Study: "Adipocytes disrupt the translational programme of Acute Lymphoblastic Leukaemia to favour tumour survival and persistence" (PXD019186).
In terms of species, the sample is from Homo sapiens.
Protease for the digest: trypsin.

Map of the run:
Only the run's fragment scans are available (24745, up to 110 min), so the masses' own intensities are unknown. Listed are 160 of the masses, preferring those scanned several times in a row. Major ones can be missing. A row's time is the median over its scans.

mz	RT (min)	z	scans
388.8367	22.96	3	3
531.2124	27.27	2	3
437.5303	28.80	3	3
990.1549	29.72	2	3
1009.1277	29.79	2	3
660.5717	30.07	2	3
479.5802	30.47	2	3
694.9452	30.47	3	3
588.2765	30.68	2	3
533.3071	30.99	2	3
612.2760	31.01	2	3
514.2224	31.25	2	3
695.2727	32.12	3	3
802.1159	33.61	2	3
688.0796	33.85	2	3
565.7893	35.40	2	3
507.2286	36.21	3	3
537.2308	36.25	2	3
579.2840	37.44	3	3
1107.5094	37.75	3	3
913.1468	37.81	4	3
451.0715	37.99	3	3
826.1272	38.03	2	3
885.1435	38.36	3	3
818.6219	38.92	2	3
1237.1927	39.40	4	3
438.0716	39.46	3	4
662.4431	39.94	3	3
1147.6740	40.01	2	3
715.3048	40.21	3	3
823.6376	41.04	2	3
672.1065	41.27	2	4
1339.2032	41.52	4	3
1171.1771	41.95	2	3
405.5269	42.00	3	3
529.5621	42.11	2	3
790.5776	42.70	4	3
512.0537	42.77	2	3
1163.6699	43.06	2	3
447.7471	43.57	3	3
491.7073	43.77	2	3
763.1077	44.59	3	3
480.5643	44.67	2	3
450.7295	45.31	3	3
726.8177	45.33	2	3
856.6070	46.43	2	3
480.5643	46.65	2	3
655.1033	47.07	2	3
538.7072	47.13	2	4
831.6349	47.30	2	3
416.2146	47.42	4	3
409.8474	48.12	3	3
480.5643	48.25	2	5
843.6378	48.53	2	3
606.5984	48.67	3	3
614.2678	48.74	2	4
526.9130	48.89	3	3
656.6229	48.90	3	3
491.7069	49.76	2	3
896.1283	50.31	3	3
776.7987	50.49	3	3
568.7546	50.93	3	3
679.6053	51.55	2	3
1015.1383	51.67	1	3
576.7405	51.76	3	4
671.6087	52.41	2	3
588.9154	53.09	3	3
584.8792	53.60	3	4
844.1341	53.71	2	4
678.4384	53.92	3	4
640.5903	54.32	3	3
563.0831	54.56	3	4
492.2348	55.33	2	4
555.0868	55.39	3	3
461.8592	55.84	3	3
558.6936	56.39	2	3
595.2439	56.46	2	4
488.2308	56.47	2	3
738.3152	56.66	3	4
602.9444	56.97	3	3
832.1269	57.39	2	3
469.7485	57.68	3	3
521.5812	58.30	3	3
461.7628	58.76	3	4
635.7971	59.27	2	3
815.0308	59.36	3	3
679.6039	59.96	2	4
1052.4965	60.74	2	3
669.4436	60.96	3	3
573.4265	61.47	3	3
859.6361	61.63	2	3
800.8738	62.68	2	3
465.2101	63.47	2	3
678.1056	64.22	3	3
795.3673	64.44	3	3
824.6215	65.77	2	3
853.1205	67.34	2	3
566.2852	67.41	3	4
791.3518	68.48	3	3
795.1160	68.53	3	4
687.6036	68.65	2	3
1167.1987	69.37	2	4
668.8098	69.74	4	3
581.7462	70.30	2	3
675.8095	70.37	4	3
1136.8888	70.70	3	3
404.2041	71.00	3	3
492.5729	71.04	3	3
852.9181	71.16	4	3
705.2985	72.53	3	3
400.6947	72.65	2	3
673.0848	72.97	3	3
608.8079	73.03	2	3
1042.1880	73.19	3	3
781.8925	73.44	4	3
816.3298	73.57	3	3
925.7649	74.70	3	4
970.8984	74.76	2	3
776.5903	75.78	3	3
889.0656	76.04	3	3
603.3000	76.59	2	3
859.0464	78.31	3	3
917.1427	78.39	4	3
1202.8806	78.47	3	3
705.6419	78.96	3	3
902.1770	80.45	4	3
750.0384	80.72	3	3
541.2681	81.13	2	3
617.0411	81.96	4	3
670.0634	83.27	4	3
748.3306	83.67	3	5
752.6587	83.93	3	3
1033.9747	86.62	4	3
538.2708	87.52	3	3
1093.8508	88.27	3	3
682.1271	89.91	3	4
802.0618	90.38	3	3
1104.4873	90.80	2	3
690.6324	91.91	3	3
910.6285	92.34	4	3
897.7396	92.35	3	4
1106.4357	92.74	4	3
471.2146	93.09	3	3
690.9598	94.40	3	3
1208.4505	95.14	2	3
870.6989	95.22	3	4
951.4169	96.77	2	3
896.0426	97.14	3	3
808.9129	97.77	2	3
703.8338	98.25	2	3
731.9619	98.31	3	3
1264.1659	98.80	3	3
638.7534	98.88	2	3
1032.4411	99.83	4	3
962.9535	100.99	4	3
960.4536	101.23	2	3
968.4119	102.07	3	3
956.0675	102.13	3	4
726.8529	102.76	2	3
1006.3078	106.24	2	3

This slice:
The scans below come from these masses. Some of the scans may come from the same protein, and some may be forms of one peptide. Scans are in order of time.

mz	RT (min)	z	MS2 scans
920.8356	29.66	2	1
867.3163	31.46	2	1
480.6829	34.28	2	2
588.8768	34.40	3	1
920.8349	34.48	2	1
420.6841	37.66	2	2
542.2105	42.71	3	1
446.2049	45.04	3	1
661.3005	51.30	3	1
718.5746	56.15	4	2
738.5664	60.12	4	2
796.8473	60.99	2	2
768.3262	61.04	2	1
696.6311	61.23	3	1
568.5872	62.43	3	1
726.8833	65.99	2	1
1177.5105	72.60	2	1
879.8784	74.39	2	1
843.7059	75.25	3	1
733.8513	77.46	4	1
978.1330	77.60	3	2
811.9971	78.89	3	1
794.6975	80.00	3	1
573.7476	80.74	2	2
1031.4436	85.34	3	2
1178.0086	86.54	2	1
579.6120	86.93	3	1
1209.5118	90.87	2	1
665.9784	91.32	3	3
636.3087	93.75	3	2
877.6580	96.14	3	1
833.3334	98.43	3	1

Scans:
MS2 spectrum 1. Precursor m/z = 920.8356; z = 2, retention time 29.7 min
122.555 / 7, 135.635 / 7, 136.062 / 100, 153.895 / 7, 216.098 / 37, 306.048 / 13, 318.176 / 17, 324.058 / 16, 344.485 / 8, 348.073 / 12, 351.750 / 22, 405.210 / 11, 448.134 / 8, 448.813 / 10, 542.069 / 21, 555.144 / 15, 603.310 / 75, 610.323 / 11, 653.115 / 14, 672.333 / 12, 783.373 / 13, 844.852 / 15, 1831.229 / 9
Peak identities: b2 216.098, y4 318.176, y5 405.210, y7 603.310, y8-H3PO4 672.333
Suggested sequence: SQSS(+79.97)DTEQQS(+79.97)PTSGGGK (speculative); or SQS(+79.97)SDTEQQS(+79.97)PTSGGGK (speculative); or SQSSDT(+79.97)EQQS(+79.97)PTSGGGK (speculative)
Protein: Eukaryotic translation initiation factor 4B (EIF4B, P23588)

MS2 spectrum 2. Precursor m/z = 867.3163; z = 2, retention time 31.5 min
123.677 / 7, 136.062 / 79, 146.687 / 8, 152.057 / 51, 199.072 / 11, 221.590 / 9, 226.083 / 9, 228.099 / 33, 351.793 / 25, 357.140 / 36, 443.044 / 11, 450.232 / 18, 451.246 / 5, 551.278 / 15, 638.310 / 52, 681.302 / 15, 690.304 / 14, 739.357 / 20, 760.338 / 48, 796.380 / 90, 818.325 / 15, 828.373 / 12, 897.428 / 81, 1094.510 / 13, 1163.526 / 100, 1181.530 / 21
Peak identities: b3-H3PO4 228.099, b4-H3PO4 357.140, y4 450.232, y5 551.278, y6 638.310, y7 739.357, y8 796.380, precursor-H3PO4(2+) 818.325, y9 897.428, y11-H3PO4 1094.510, y12-H3PO4 1181.530
Suggested sequence: TGS(+79.97)ESS(+79.97)QTGTSTTSSR (fair); or T(+79.97)GSESS(+79.97)QTGTSTTSSR (speculative)
Protein: Eukaryotic translation initiation factor 4B (EIF4B, P23588)

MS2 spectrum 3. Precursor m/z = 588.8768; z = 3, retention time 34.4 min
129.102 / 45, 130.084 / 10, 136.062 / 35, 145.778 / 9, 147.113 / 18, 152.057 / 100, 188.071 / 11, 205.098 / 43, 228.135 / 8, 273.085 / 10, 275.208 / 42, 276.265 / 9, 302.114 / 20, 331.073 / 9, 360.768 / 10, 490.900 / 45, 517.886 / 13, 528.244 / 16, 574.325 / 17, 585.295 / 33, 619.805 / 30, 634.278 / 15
Peak identities: y1-H2O 129.102, y1-NH3 130.084, y1 147.113, y2 275.208, b2 331.073, y9(2+) 528.244, y5 574.325, y11-H3PO4(2+) 585.295, y11(2+) 634.278
Suggested sequence: S(+79.97)YS(+79.97)PDGKES(+79.97)PSDKK (tentative); or SY(+79.97)S(+79.97)PDGKES(+79.97)PSDKK (speculative)
Protein: Matrin-3 (MATR3, P43243)

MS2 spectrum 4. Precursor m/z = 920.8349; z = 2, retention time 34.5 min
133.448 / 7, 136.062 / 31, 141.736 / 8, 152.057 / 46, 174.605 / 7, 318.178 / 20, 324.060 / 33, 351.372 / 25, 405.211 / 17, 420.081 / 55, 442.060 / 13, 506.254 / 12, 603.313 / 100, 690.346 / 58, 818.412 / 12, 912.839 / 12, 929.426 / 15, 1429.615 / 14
Peak identities: y4 318.178, y5 405.211, y6 506.254, y7 603.313, y8 690.346, y9 818.412
Suggested sequence: S(+79.97)QSS(+79.97)DTEQQSPTSGGGK (speculative); or S(+79.97)QS(+79.97)SDTEQQSPTSGGGK (speculative); or SQS(+79.97)S(+79.97)DTEQQSPTSGGGK (speculative); or S(+79.97)QSSDT(+79.97)EQQSPTSGGGK (speculative)
Protein: Eukaryotic translation initiation factor 4B (EIF4B, P23588), if the peptide is right

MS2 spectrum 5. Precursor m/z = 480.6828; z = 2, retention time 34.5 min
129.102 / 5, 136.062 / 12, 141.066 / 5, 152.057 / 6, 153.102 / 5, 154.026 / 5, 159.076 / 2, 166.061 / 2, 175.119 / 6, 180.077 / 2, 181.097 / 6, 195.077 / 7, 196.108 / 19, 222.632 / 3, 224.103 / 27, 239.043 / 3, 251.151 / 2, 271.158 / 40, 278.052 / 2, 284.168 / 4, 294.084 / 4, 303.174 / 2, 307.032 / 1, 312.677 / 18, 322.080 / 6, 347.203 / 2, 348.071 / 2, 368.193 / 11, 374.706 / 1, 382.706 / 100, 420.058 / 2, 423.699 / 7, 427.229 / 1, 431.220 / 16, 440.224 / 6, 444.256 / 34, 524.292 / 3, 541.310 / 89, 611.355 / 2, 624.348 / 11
Peak identities: b2-H3PO4 141.066, y1 175.119, y4(2+) 222.632, b2 239.043, y5(2+) 271.158, y6-H3PO4(2+) 312.677, b3-H3PO4 322.080, y3 347.203, b3 420.058, y4-NH3 427.229, y4 444.256, y5 541.310, y6-H3PO4 624.348
Suggested sequence: S(+79.97)AT(+79.97)PPATR (firm)
Protein: Serine/arginine repetitive matrix protein 2 (SRRM2, Q9UQ35)

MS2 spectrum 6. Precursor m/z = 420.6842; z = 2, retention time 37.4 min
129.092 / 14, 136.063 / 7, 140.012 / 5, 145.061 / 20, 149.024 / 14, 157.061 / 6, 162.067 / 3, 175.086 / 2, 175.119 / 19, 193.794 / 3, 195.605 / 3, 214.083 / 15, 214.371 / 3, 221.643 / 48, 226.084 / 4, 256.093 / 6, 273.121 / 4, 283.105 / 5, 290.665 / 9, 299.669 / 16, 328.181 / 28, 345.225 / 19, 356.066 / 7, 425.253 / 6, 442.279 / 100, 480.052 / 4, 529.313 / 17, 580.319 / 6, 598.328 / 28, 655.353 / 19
Peak identities: b2 145.061, y1 175.119, b3-H3PO4 214.083, y4(2+) 221.643, y6-H3PO4(2+) 299.669, y7-H3PO4(2+) 328.181, y3 345.225, y4-NH3 425.253, y4 442.279, y5 529.313, y6-H3PO4 598.328, y7-H3PO4 655.353
Suggested sequence: SGS(+79.97)SPGLR (firm)
Protein: Serine/arginine repetitive matrix protein 2 (SRRM2, Q9UQ35)

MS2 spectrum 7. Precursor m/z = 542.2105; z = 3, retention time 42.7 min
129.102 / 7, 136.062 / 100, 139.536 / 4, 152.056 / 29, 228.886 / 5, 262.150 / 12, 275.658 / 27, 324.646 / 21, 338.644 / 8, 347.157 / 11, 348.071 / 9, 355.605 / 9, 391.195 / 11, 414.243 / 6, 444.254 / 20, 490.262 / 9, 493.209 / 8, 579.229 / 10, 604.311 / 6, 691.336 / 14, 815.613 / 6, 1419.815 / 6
Peak identities: y2 262.150, b6-H3PO4(2+) 338.644, y3 391.195, y4 490.262, b5-H3PO4 579.229, y5 604.311, y6 691.336
Suggested sequence: SRS(+79.97)VS(+79.97)PC(+57.02)SNVESR (tentative); or S(+79.97)RSVS(+79.97)PC(+57.02)SNVESR (tentative); or S(+79.97)RS(+79.97)VSPC(+57.02)SNVESR (speculative)
Protein: Serine/arginine repetitive matrix protein 2 (SRRM2, Q9UQ35)

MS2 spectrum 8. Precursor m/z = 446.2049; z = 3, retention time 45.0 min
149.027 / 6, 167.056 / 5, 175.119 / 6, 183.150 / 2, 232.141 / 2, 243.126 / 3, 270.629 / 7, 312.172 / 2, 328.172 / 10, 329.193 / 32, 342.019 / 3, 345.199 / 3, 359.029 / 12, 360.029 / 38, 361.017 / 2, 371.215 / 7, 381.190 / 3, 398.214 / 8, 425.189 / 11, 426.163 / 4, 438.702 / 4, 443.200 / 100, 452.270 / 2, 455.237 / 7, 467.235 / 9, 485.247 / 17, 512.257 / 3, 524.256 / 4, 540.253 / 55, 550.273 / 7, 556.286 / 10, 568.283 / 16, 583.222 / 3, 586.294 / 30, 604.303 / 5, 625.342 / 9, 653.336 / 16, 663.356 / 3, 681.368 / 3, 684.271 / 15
Peak identities: y1 175.119, y2 232.141, y5-H3PO4(2+) 243.126, b5(2+) 270.629, b3 328.172, y3 329.193, y4-H3PO4 398.214, b4-H2O 425.189, y8-H2O(2+) 438.702, b4 443.200, y5-H3PO4 485.247, a5 512.257, b5 540.253, y5 583.222, y6-H3PO4 586.294, a6 625.342, b6 653.336, y6 684.271
Suggested sequence: RGNDPLTSS(+79.97)PGR (good); or RGNDPLTS(+79.97)SPGR (speculative)
Protein: DNA replication licensing factor MCM2 (MCM2, P49736)

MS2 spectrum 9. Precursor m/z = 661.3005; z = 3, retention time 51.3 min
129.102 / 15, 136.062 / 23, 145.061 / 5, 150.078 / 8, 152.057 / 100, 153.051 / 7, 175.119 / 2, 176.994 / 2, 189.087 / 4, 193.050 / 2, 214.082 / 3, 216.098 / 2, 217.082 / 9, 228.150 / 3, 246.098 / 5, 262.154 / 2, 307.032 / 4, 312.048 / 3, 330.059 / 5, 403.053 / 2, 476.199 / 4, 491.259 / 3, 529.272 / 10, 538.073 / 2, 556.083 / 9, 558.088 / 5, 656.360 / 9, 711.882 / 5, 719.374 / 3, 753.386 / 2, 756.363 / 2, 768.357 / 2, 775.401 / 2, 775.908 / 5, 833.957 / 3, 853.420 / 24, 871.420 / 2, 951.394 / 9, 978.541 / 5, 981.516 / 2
Peak identities: b2 145.061, y1 175.119, b3-H2O 214.082, y8(2+) 476.199, y9-H3PO4(2+) 491.259, y4 529.272, y13-H3PO4(2+) 719.374, y7-H3PO4 756.363, y13(2+) 768.357, y8-H3PO4 853.420, y8 951.394, y9-H3PO4 981.516
Suggested sequence: SGSSQELDVKPSAS(+79.97)PQER (fair); or SGSSQELDVKPS(+79.97)ASPQER (speculative)
Protein: Serine/arginine repetitive matrix protein 2 (SRRM2, Q9UQ35)

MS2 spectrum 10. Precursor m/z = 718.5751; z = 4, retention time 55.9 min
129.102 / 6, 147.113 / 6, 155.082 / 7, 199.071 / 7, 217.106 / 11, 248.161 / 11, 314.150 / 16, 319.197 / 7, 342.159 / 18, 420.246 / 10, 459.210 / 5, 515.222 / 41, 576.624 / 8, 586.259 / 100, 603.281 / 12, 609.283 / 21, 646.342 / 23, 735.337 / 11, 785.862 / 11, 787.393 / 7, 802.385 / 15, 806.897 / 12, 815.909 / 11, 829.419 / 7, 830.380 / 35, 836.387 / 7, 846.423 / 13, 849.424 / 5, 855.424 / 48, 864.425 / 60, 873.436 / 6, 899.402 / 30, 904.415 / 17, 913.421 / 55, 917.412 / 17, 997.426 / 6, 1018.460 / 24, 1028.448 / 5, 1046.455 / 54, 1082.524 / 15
Peak identities: y1-H2O 129.102, y1 147.113, internal-PG 155.082, y2 248.161, y3 319.197, b7(2+) 342.159, y4 420.246, b9(2+) 459.210, b5 515.222, b6 586.259, y17(3+) 609.283, y6 646.342, y13(2+) 735.337, y14(2+) 785.862, y15-H3PO4(2+) 787.393, a8 802.385, y16-H3PO4(2+) 815.909, b8 830.380, y15(2+) 836.387, y17-H3PO4(2+) 864.425, b9-H2O 899.402, y17-H2O(2+) 904.415, y17(2+) 913.421, b9 917.412, y9 997.426, a10 1018.460, b10-H2O 1028.448, b10 1046.455
Suggested sequence: RGEGDAPFSEPGTTSTQRPSS(+79.97)PETATK (fair); or RGEGDAPFSEPGTTSTQRPS(+79.97)SPETATK (speculative)
Protein: Serine/arginine repetitive matrix protein 2 (SRRM2, Q9UQ35)

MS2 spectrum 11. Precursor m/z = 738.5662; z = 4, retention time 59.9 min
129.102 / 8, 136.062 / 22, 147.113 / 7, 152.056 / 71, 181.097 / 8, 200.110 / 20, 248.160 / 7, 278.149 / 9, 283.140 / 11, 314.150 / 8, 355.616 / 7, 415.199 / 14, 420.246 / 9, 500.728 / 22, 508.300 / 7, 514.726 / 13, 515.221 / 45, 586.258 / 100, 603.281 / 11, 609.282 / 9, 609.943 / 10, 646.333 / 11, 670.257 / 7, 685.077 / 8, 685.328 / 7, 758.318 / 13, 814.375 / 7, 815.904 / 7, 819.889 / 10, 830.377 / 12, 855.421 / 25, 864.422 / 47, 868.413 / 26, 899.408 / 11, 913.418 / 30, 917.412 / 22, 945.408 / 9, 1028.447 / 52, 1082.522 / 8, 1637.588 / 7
Peak identities: y1-H2O 129.102, y1 147.113, y2 248.160, y4 420.246, b10-H3PO4(2+) 514.726, b5 515.221, b6 586.258, y17(3+) 609.282, y16-H3PO4(2+) 815.904, b8 830.377, b9-H3PO4 899.408, y17(2+) 913.418, b10-H3PO4 1028.447
Suggested sequence: RGEGDAPFS(+79.97)EPGTTSTQRPSS(+79.97)PETATK (tentative); or RGEGDAPFS(+79.97)EPGTTS(+79.97)TQRPSSPETATK (speculative); or RGEGDAPFS(+79.97)EPGTTSTQRPS(+79.97)SPETATK (speculative); or RGEGDAPFS(+79.97)EPGTT(+79.97)STQRPSSPETATK (speculative)
Protein: Serine/arginine repetitive matrix protein 2 (SRRM2, Q9UQ35), if the peptide is right

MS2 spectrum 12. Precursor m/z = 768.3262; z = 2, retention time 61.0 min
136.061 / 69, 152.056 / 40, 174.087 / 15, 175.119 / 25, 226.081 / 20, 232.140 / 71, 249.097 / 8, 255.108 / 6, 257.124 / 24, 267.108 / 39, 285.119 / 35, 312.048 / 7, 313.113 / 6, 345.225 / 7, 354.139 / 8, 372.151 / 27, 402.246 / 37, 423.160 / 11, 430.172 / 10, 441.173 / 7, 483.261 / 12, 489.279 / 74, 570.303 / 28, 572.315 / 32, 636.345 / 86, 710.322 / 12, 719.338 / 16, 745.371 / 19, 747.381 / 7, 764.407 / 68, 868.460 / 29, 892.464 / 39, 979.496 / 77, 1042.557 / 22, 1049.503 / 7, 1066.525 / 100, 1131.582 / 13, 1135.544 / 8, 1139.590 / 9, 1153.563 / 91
Peak identities: y1 175.119, y2 232.140, internal-QQ 257.124, b3-H3PO4 285.119, y3 345.225, b4-H3PO4 372.151, y4 402.246, y5 489.279, y6 636.345, precursor-H3PO4(2+) 719.338, y7-NH3 747.381, y7 764.407, y8 892.464, y9 979.496, y10-NH3 1049.503, y10 1066.525, y11-H2O 1135.544, y11 1153.563
Suggested sequence: SS(+79.97)QSSSQQFSGIGR (fair); or S(+79.97)SQSSSQQFSGIGR (speculative)
Protein: Probable ATP-dependent RNA helicase DDX17 (DDX17, Q92841)

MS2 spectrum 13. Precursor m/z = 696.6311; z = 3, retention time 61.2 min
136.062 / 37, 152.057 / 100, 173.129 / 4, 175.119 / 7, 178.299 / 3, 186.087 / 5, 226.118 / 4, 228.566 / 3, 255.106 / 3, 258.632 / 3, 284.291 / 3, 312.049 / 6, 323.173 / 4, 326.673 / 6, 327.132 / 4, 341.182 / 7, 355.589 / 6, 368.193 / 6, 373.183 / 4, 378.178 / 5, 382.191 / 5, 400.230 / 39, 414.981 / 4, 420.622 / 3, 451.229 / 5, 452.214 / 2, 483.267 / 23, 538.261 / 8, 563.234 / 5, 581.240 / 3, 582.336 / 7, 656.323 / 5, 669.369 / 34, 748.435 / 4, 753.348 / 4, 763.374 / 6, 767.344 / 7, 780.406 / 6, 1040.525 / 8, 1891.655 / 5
Peak identities: y1 175.119, b2 186.087, b3-H2O 255.106, b4-H2O 368.193, y3 400.230, y4-H3PO4 483.267, y4-H2O 563.234, y4 581.240, y5-H3PO4 582.336, y6-H3PO4 669.369, y6 767.344
Suggested sequence: QGSITS(+79.97)PQANEQSVT(+79.97)PQR (tentative); or QGS(+79.97)ITSPQANEQSVT(+79.97)PQR (speculative); or QGSIT(+79.97)SPQANEQSVT(+79.97)PQR (speculative)
Protein: Serine/arginine repetitive matrix protein 2 (SRRM2, Q9UQ35)

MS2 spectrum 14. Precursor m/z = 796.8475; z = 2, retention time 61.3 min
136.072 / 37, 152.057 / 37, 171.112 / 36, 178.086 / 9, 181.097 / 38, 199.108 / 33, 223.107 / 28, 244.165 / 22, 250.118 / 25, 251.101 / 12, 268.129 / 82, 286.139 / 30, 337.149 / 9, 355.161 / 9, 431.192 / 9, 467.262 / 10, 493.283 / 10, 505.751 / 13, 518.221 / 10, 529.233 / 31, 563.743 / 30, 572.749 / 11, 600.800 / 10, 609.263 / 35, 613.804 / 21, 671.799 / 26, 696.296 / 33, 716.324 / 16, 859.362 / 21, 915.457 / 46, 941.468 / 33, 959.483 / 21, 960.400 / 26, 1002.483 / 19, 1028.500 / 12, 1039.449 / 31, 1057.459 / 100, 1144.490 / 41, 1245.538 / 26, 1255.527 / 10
Peak identities: internal-PT-CO 171.112, internal-PT-H2O 181.097, internal-PT 199.108, a2 223.107, y2 244.165, b2 251.101, internal-SPT-H2O 268.129, internal-SPT 286.139, b4-H2O 431.192, b5-H2O 518.221, y9(2+) 529.233, y10-H2O(2+) 563.743, y10(2+) 572.749, y5 609.263, y12(2+) 671.799, y6 696.296, b7-H2O 716.324, y7 859.362, y9-H3PO4 959.483, y8 960.400, y9-H2O 1039.449, y9 1057.459, y10 1144.490, y11 1245.538
Suggested sequence: YSPTSPTYSPTS(+79.97)PK (good); or YSPTSPTYSPT(+79.97)SPK (speculative)
Protein: DNA-directed RNA polymerase II subunit RPB1 (POLR2A, P24928)

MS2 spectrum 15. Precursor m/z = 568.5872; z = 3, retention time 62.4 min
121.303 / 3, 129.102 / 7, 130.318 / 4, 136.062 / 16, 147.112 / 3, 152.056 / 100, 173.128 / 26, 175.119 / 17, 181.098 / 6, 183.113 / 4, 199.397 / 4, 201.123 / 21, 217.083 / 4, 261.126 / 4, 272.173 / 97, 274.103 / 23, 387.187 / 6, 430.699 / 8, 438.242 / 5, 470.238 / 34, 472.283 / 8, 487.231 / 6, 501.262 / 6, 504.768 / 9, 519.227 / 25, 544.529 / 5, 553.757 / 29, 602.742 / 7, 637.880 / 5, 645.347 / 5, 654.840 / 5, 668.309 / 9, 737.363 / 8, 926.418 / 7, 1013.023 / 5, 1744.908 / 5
Peak identities: a2 173.128, y1 175.119, b2-H2O 183.113, b2 201.123, y2 272.173, internal-SEG 274.103, b4 387.187, y9-H3PO4(2+) 553.757, y9(2+) 602.742, y7 926.418
Suggested sequence: ISEGLPT(+79.97)PTKM(+15.99)T(+79.97)PR (good); or ISEGLPT(+79.97)PT(+79.97)KM(+15.99)TPR (speculative)
Protein: Retinoblastoma-associated protein (RB1, P06400)

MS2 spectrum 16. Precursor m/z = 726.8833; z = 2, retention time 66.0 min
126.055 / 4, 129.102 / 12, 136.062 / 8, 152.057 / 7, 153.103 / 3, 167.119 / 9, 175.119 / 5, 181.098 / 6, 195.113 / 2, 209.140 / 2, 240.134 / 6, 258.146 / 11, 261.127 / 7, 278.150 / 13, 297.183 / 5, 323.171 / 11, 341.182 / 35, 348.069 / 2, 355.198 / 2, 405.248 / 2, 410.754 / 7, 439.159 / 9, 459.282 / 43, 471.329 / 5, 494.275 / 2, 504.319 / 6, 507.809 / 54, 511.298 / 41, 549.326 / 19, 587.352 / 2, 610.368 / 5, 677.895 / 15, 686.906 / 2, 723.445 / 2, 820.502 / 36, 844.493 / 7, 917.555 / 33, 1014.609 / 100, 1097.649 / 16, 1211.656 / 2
Peak identities: internal-PP-CO 167.119, y1 175.119, internal-PP 195.113, b2-H2O 240.134, b2 258.146, b3-H3PO4 341.182, internal-PPPL 405.248, y8(2+) 410.754, b3 439.159, y9(2+) 459.282, y5-NH3 494.275, internal-PPPLV 504.319, y10(2+) 507.809, y5 511.298, y11-H3PO4(2+) 549.326, y6 610.368, precursor-H3PO4(2+) 677.895, y7 723.445, y8 820.502, b8-H3PO4 844.493, y9 917.555, y10 1014.609, y11-H3PO4 1097.649
Suggested sequence: KET(+79.97)PPPLVPPAAR (firm)
Protein: Methylosome protein WDR77 (WDR77, Q9BQA1)

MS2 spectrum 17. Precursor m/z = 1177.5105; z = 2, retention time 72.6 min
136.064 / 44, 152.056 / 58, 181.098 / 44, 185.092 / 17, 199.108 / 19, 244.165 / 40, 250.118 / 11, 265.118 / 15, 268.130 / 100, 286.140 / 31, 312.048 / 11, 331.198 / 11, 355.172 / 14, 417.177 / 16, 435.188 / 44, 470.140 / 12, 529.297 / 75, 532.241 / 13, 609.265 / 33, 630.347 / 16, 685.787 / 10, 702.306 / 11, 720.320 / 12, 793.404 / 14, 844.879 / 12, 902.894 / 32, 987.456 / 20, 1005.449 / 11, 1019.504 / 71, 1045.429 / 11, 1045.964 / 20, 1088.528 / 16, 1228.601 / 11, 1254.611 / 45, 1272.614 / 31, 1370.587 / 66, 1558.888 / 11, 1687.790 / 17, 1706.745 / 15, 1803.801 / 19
Peak identities: y2 244.165, b2 265.118, internal-PTS-H2O 268.130, internal-PTS 286.140, y3 331.198, internal-SPSY 435.188, y5 529.297, b5-H2O 532.241, y6 630.347, y12(2+) 685.787, y7 793.404, y16(2+) 902.894, y9 1019.504, y10-H3PO4 1088.528, y12-H3PO4 1272.614, y12 1370.587
Suggested sequence: YTPTSPSYSPSS(+79.97)PEYTPTSPK (good)
Protein: DNA-directed RNA polymerase II subunit RPB1 (POLR2A, P24928)

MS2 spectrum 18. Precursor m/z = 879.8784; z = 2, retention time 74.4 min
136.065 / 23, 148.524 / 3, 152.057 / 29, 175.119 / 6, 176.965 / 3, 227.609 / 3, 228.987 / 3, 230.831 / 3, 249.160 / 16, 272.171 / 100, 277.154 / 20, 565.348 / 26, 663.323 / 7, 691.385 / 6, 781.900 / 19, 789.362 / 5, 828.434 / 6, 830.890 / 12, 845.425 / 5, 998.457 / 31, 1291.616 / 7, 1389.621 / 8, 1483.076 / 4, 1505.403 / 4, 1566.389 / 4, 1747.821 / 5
Peak identities: y1 175.119, a2 249.160, y2 272.171, b2 277.154, y5-H3PO4 565.348, y5 663.323, y7-H3PO4 789.362, precursor-H3PO4(2+) 830.890, b9-H3PO4 998.457, b12-H3PO4 1389.621
Suggested sequence: IYLESEHGS(+79.97)PLT(+79.97)PR (good)
Protein: BCL11 transcription factor A (BCL11A, Q9H165)

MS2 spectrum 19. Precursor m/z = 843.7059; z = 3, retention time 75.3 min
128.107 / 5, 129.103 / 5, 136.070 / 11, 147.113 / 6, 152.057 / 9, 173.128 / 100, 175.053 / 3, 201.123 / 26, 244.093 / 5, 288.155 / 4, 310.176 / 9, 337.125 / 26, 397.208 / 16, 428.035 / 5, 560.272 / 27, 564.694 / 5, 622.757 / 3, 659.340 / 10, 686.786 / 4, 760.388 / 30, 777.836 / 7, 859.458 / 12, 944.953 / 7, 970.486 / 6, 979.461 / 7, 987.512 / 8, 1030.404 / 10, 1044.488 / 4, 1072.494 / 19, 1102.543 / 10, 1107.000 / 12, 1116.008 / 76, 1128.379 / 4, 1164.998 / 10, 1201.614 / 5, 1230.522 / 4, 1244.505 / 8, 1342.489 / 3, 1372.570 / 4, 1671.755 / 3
Peak identities: no ion series assigned
Suggested sequence: no reliable match

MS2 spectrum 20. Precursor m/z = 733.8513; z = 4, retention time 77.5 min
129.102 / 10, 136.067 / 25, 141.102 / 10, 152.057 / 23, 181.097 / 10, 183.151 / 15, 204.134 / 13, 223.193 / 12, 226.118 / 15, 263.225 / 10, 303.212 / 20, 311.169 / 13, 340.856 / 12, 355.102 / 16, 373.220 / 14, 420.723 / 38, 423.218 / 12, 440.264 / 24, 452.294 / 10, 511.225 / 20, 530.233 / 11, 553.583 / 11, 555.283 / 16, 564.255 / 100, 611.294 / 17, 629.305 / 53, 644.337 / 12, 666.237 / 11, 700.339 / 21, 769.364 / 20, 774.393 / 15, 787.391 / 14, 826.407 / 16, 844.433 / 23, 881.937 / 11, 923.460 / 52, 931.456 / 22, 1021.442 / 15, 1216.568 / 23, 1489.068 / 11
Peak identities: y3 373.220, b9(2+) 423.218, y9(2+) 511.225, internal-PLSQE 555.283, b6 564.255, b8 774.393, y8-H3PO4 826.407, y9-H3PO4 923.460, y9 1021.442
Suggested sequence: HGGSPQPLATTPLSQEPVNPPSEAS(+79.97)PTR (tentative); or HGGSPQPLATTPLSQEPVNPPS(+79.97)EASPTR (speculative)
Protein: Serine/arginine repetitive matrix protein 2 (SRRM2, Q9UQ35), if the peptide is right

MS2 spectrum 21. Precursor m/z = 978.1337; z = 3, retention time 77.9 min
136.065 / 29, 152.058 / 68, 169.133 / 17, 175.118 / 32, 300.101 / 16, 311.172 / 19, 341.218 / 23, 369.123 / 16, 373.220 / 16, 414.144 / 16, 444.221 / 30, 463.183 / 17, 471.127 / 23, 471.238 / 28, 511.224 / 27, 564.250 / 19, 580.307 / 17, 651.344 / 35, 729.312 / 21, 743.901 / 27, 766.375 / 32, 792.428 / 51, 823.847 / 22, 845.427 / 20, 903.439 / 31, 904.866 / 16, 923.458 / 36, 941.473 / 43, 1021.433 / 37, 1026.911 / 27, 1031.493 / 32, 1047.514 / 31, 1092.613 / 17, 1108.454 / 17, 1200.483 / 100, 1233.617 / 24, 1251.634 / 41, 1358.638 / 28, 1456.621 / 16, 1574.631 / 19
Peak identities: y1 175.118, internal-PVN 311.172, y3 373.220, y9(2+) 511.224, b6 564.250, b9 845.427, y9-H3PO4 923.458, y9 1021.433, b11 1047.514, y12-H3PO4 1233.617
Suggested sequence: HGGSPQPLATTPLSQEPVNPPSEAS(+79.97)PTR (fair); or HGGSPQPLATTPLSQEPVNPPS(+79.97)EASPTR (speculative); or HGGSPQPLATTPLS(+79.97)QEPVNPPSEASPTR (speculative)
Protein: Serine/arginine repetitive matrix protein 2 (SRRM2, Q9UQ35)

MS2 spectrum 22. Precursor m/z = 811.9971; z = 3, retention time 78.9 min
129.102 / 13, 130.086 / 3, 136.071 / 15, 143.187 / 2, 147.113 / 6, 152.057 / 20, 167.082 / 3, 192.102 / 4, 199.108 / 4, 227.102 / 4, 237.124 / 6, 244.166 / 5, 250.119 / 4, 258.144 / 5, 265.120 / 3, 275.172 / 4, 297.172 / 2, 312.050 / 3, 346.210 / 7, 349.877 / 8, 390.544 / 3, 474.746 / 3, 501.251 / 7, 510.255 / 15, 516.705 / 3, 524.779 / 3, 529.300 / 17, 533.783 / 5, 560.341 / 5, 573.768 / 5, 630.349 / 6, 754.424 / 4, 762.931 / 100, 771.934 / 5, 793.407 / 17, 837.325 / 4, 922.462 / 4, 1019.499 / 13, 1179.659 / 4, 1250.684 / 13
Peak identities: y1-H2O 129.102, y1-NH3 130.086, y1 147.113, a2 237.124, y2 244.166, b2 265.120, y9-H2O(2+) 501.251, y9(2+) 510.255, y5 529.300, y6 630.349, y7 793.407, y8 922.462, y9 1019.499
Suggested sequence: YTPTS(+79.97)PSYS(+79.97)PSSPEYTPTSPK (speculative); or YTPTSPSYS(+79.97)PSS(+79.97)PEYTPTSPK (speculative); or YTPTS(+79.97)PSYSPSS(+79.97)PEYTPTSPK (speculative); or YTPTSPS(+79.97)YS(+79.97)PSSPEYTPTSPK (speculative)
Protein: DNA-directed RNA polymerase II subunit RPB1 (POLR2A, P24928), if the peptide is right

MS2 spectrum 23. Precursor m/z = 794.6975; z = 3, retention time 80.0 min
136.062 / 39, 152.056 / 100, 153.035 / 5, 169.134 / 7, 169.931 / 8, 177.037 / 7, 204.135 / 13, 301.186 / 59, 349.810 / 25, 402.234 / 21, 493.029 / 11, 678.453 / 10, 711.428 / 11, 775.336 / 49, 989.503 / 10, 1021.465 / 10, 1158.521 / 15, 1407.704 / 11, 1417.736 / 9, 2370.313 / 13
Peak identities: y2 204.135, y3 301.186, y4 402.234, y7 711.428, b6 775.336, b10 1158.521
Suggested sequence: SRWDETPASQMGGST(+79.97)PVLTPGK (fair); or SRWDETPASQMGGS(+79.97)TPVLTPGK (speculative)
Protein: Splicing factor 3B subunit 1 (SF3B1, O75533)

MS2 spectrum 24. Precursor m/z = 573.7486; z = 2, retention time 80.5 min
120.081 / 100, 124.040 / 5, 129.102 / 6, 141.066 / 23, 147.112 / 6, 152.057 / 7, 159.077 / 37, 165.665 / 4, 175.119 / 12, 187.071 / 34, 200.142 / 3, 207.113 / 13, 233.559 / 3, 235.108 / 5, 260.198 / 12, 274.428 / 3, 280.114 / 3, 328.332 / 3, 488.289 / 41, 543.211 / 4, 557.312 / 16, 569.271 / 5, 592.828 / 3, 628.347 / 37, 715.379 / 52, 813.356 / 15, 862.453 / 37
Peak identities: immonium F 120.081, y1-H2O 129.102, y1 147.112, a2 159.077, b2 187.071, internal-FS-CO 207.113, internal-FS 235.108, y2 260.198, y4 488.289, y5-H3PO4 557.312, y6-H3PO4 628.347, y7-H3PO4 715.379, y7 813.356, y8-H3PO4 862.453
Suggested sequence: GEFSAS(+79.97)PMLK (firm)
Protein: Serine/arginine repetitive matrix protein 2 (SRRM2, Q9UQ35)

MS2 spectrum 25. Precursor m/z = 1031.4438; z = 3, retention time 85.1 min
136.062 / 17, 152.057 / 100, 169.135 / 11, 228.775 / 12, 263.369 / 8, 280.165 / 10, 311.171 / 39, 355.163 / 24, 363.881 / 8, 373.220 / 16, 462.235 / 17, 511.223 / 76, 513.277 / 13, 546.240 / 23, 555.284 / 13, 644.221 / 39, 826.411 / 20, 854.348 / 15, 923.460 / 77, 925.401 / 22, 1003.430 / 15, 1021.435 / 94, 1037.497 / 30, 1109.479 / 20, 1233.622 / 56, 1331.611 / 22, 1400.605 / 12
Peak identities: internal-PVN 311.171, internal-QEP 355.163, y3 373.220, y9-H3PO4(2+) 462.235, y9(2+) 511.223, y5-H3PO4 513.277, b6-H3PO4 546.240, b6 644.221, y8-H3PO4 826.411, b8 854.348, y9-H3PO4 923.460, b9 925.401, y9-H2O 1003.430, y9 1021.435, y10-H3PO4 1037.497, b11-H3PO4 1109.479, y12-H3PO4 1233.622, y12 1331.611
Suggested sequence: HGGS(+79.97)PQPLATT(+79.97)PLSQEPVNPPSEAS(+79.97)PTR (tentative); or HGGS(+79.97)PQPLATTPLS(+79.97)QEPVNPPSEAS(+79.97)PTR (speculative); or HGGS(+79.97)PQPLAT(+79.97)TPLSQEPVNPPSEAS(+79.97)PTR (speculative)
Protein: Serine/arginine repetitive matrix protein 2 (SRRM2, Q9UQ35)

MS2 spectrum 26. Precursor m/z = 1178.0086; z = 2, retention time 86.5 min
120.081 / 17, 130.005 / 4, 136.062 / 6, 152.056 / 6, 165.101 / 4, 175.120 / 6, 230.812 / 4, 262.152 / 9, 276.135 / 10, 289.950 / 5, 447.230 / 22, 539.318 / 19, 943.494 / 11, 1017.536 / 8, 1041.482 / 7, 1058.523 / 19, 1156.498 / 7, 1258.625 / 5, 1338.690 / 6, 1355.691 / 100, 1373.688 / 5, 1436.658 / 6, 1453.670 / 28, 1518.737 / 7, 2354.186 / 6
Peak identities: immonium F 120.081, y1 175.120, y2 262.152, b2 276.135, y4 447.230, y9-H3PO4 943.494, y9 1041.482, y10-H3PO4 1058.523, y10 1156.498, y12-H3PO4 1258.625, y13-H3PO4 1355.691, y13-NH3 1436.658, y13 1453.670, y14-H3PO4 1518.737
Suggested sequence: FQSDSSSYPTVDSNS(+79.97)LLGQSR (tentative); or FQSDSSSYPTVDS(+79.97)NSLLGQSR (speculative)
Protein: Serine/arginine repetitive matrix protein 2 (SRRM2, Q9UQ35)

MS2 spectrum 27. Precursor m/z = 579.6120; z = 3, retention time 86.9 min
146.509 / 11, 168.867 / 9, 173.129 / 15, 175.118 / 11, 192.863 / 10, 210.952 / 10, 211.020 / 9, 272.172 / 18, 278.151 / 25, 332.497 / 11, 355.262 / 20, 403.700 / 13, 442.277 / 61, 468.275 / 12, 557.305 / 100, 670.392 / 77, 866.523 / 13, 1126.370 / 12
Peak identities: y1 175.118, y2 272.172, y4 442.277, y9-H3PO4(2+) 468.275, y5 557.305, y6 670.392, y8 866.523
Suggested sequence: SSNQSISS(+79.97)PVLDAVPR (fair); or SSNQS(+79.97)ISSPVLDAVPR (speculative); or SS(+79.97)NQSISSPVLDAVPR (speculative); or S(+79.97)SNQSISSPVLDAVPR (speculative)
Protein: Serine/arginine repetitive matrix protein 2 (SRRM2, Q9UQ35)

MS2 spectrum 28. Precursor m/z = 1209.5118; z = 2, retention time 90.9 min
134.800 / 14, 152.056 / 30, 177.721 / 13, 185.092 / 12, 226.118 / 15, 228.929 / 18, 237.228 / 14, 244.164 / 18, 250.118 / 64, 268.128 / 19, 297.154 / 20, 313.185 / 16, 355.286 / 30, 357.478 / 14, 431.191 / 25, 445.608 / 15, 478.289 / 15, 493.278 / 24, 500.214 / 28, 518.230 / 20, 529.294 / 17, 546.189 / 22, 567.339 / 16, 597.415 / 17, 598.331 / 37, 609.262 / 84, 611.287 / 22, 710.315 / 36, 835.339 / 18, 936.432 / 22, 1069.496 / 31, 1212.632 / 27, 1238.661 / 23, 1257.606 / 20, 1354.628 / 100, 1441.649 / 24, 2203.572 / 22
Peak identities: y2 244.164, y3-H3PO4 313.185, b4-H2O 431.191, b5-H3PO4 518.230, y5 609.262, y6 710.315, y17-H3PO4(2+) 936.432, y9 1069.496, y12 1354.628, y13 1441.649
Suggested sequence: YSPTS(+79.97)PTYSPTSPVYTPTS(+79.97)PK (tentative); or YS(+79.97)PTSPTYSPTSPVYTPTS(+79.97)PK (speculative); or YSPT(+79.97)SPTYSPTSPVYTPTS(+79.97)PK (speculative)
Protein: DNA-directed RNA polymerase II subunit RPB1 (POLR2A, P24928), if the peptide is right

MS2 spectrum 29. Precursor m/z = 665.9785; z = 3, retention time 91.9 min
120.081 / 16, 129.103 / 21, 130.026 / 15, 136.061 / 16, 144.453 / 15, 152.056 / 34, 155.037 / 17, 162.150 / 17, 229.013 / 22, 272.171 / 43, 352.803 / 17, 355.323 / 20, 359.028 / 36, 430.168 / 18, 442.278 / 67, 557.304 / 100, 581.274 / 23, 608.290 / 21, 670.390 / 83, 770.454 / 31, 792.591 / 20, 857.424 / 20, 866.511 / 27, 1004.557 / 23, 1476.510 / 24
Peak identities: y2 272.171, y4 442.278, y5 557.304, y6 670.390, y8 866.511
Suggested sequence: AGMSSNQSISS(+79.97)PVLDAVPR (tentative); or AGMSSNQSIS(+79.97)SPVLDAVPR (speculative); or AGMSSNQS(+79.97)ISSPVLDAVPR (speculative); or AGMS(+79.97)SNQSISSPVLDAVPR (speculative)
Protein: Serine/arginine repetitive matrix protein 2 (SRRM2, Q9UQ35)

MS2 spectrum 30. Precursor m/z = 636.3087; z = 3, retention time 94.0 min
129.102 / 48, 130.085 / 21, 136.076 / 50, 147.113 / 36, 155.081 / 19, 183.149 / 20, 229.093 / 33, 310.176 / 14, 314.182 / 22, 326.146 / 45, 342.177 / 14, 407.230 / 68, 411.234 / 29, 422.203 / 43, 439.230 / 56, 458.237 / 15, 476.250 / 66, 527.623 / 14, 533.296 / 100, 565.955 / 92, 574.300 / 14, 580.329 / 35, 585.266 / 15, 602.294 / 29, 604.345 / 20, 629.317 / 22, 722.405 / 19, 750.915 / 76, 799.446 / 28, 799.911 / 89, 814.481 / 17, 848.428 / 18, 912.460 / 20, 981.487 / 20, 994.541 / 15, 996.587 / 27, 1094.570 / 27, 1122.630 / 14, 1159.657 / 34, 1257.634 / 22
Peak identities: y1-H2O 129.102, y1-NH3 130.085, immonium Y 136.076, y1 147.113, internal-PG 155.081, a2 183.149, internal-GGN 229.093, y2 310.176, internal-PGGN 326.146, internal-GGNI 342.177, y3 407.230, a5 411.234, b5-NH3 422.203, b5 439.230, y4-H3PO4 476.250, internal-PGGNIY 602.294, y5-H3PO4 604.345, y10-H3PO4(2+) 629.317, y7-H3PO4 814.481, y15-H3PO4(2+) 848.428, y7 912.460, y8-H3PO4 981.487, b10-H3PO4 994.541, y9-H3PO4 1094.570, y10-H3PO4 1257.634
Suggested sequence: IPGGNIYIS(+79.97)PLKS(+79.97)PYK (good)
Protein: Retinoblastoma-associated protein (RB1, P06400)

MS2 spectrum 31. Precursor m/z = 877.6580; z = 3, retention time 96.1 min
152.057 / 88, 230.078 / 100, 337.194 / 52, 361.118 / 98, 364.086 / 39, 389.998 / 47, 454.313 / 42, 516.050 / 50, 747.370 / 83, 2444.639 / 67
Peak identities: no ion series assigned
Suggested sequence: no reliable match

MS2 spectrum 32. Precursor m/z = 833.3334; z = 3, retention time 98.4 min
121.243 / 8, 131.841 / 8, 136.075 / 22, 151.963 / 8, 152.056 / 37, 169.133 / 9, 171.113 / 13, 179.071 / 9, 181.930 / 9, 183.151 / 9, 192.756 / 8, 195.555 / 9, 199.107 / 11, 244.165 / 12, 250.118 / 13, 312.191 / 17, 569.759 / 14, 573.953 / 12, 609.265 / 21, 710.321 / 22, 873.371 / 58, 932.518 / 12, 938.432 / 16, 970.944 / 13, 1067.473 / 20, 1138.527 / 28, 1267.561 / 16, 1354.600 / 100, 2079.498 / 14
Peak identities: immonium Y 136.075, y2 244.165, y10-H3PO4(2+) 569.759, y5 609.265, y6 710.321, y7 873.371, y10-H3PO4 1138.527
Suggested sequence: YS(+79.97)PTSPTYSPTS(+79.97)PVYTPT(+79.97)SPK (tentative); or Y(+79.97)S(+79.97)PTSPTYSPTSPVYTPTS(+79.97)PK (speculative); or Y(+79.97)SPTSPTYSPTS(+79.97)PVYTPT(+79.97)SPK (speculative)
Protein: DNA-directed RNA polymerase II subunit RPB1 (POLR2A, P24928), if the peptide is right

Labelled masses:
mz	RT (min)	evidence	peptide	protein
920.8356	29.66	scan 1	SQSS(+79.97)DTEQQS(+79.97)PTSGGGK (site uncertain)	EIF4B
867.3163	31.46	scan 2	TGS(+79.97)ESS(+79.97)QTGTSTTSSR (site uncertain)	EIF4B
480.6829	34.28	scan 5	S(+79.97)AT(+79.97)PPATR	SRRM2
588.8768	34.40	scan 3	S(+79.97)YS(+79.97)PDGKES(+79.97)PSDKK (site uncertain)	MATR3
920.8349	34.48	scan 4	S(+79.97)QSS(+79.97)DTEQQSPTSGGGK (only a guess)	EIF4B, if the peptide is right
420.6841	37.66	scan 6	SGS(+79.97)SPGLR	SRRM2
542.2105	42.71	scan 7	SRS(+79.97)VS(+79.97)PC(+57.02)SNVESR (site uncertain)	SRRM2
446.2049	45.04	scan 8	RGNDPLTSS(+79.97)PGR (site uncertain)	MCM2
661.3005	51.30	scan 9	SGSSQELDVKPSAS(+79.97)PQER (site uncertain)	SRRM2
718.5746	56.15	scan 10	RGEGDAPFSEPGTTSTQRPSS(+79.97)PETATK (site uncertain)	SRRM2
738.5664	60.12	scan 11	RGEGDAPFS(+79.97)EPGTTSTQRPSS(+79.97)PETATK (only a guess)	SRRM2, if the peptide is right
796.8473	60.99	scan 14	YSPTSPTYSPTS(+79.97)PK (site uncertain)	POLR2A
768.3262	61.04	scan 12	SS(+79.97)QSSSQQFSGIGR (site uncertain)	DDX17
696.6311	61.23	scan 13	QGSITS(+79.97)PQANEQSVT(+79.97)PQR (site uncertain)	SRRM2
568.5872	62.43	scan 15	ISEGLPT(+79.97)PTKM(+15.99)T(+79.97)PR (site uncertain)	RB1
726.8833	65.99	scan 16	KET(+79.97)PPPLVPPAAR	WDR77
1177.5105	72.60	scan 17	YTPTSPSYSPSS(+79.97)PEYTPTSPK	POLR2A
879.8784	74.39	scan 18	IYLESEHGS(+79.97)PLT(+79.97)PR	BCL11A
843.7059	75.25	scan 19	unlabelled	-
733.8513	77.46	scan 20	HGGSPQPLATTPLSQEPVNPPSEAS(+79.97)PTR (uncertain)	SRRM2, if the peptide is right
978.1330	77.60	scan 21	HGGSPQPLATTPLSQEPVNPPSEAS(+79.97)PTR (site uncertain)	SRRM2
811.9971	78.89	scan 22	YTPTS(+79.97)PSYS(+79.97)PSSPEYTPTSPK (only a guess)	POLR2A, if the peptide is right
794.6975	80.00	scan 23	SRWDETPASQMGGST(+79.97)PVLTPGK (site uncertain)	SF3B1
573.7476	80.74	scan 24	GEFSAS(+79.97)PMLK	SRRM2
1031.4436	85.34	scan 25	HGGS(+79.97)PQPLATT(+79.97)PLSQEPVNPPSEAS(+79.97)PTR (site uncertain)	SRRM2
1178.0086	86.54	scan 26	FQSDSSSYPTVDSNS(+79.97)LLGQSR (site uncertain)	SRRM2
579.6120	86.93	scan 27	SSNQSISS(+79.97)PVLDAVPR (site uncertain)	SRRM2
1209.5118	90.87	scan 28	YSPTS(+79.97)PTYSPTSPVYTPTS(+79.97)PK (only a guess)	POLR2A, if the peptide is right
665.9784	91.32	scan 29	AGMSSNQSISS(+79.97)PVLDAVPR (site uncertain)	SRRM2
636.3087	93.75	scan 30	IPGGNIYIS(+79.97)PLKS(+79.97)PYK	RB1
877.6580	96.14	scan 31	unlabelled	-
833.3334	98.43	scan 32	YS(+79.97)PTSPTYSPTS(+79.97)PVYTPT(+79.97)SPK (uncertain)	POLR2A, if the peptide is right

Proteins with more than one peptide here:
- Scans 1 and 2: 2 peptides of Eukaryotic translation initiation factor 4B (EIF4B, P23588). These scans cover residues 420-435 and 495-511 of its 611 residues. Scan 4 may belong here too.
- Scans 5, 6, 7, 9, 10, 13, 21, 24, 25, 26, 27 and 29: 11 peptides of Serine/arginine repetitive matrix protein 2 (SRRM2, Q9UQ35). These scans cover residues 303-329, 374-401, 852-869, 950-962, 1119-1128, 1138-1158, 1394-1412, 1441-1448, 1539-1556 and 2090-2097 of its 2752 residues. Scans 11 and 20 may belong here too.
- Scans 14 and 17: 2 peptides of DNA-directed RNA polymerase II subunit RPB1 (POLR2A, P24928). These scans cover residues 1839-1859 and 1909-1922 of its 1970 residues. Scans 22, 28 and 32 may belong here too.
- Scans 15 and 30: 2 peptides of Retinoblastoma-associated protein (RB1, P06400). These scans cover residues 799-828 of its 928 residues.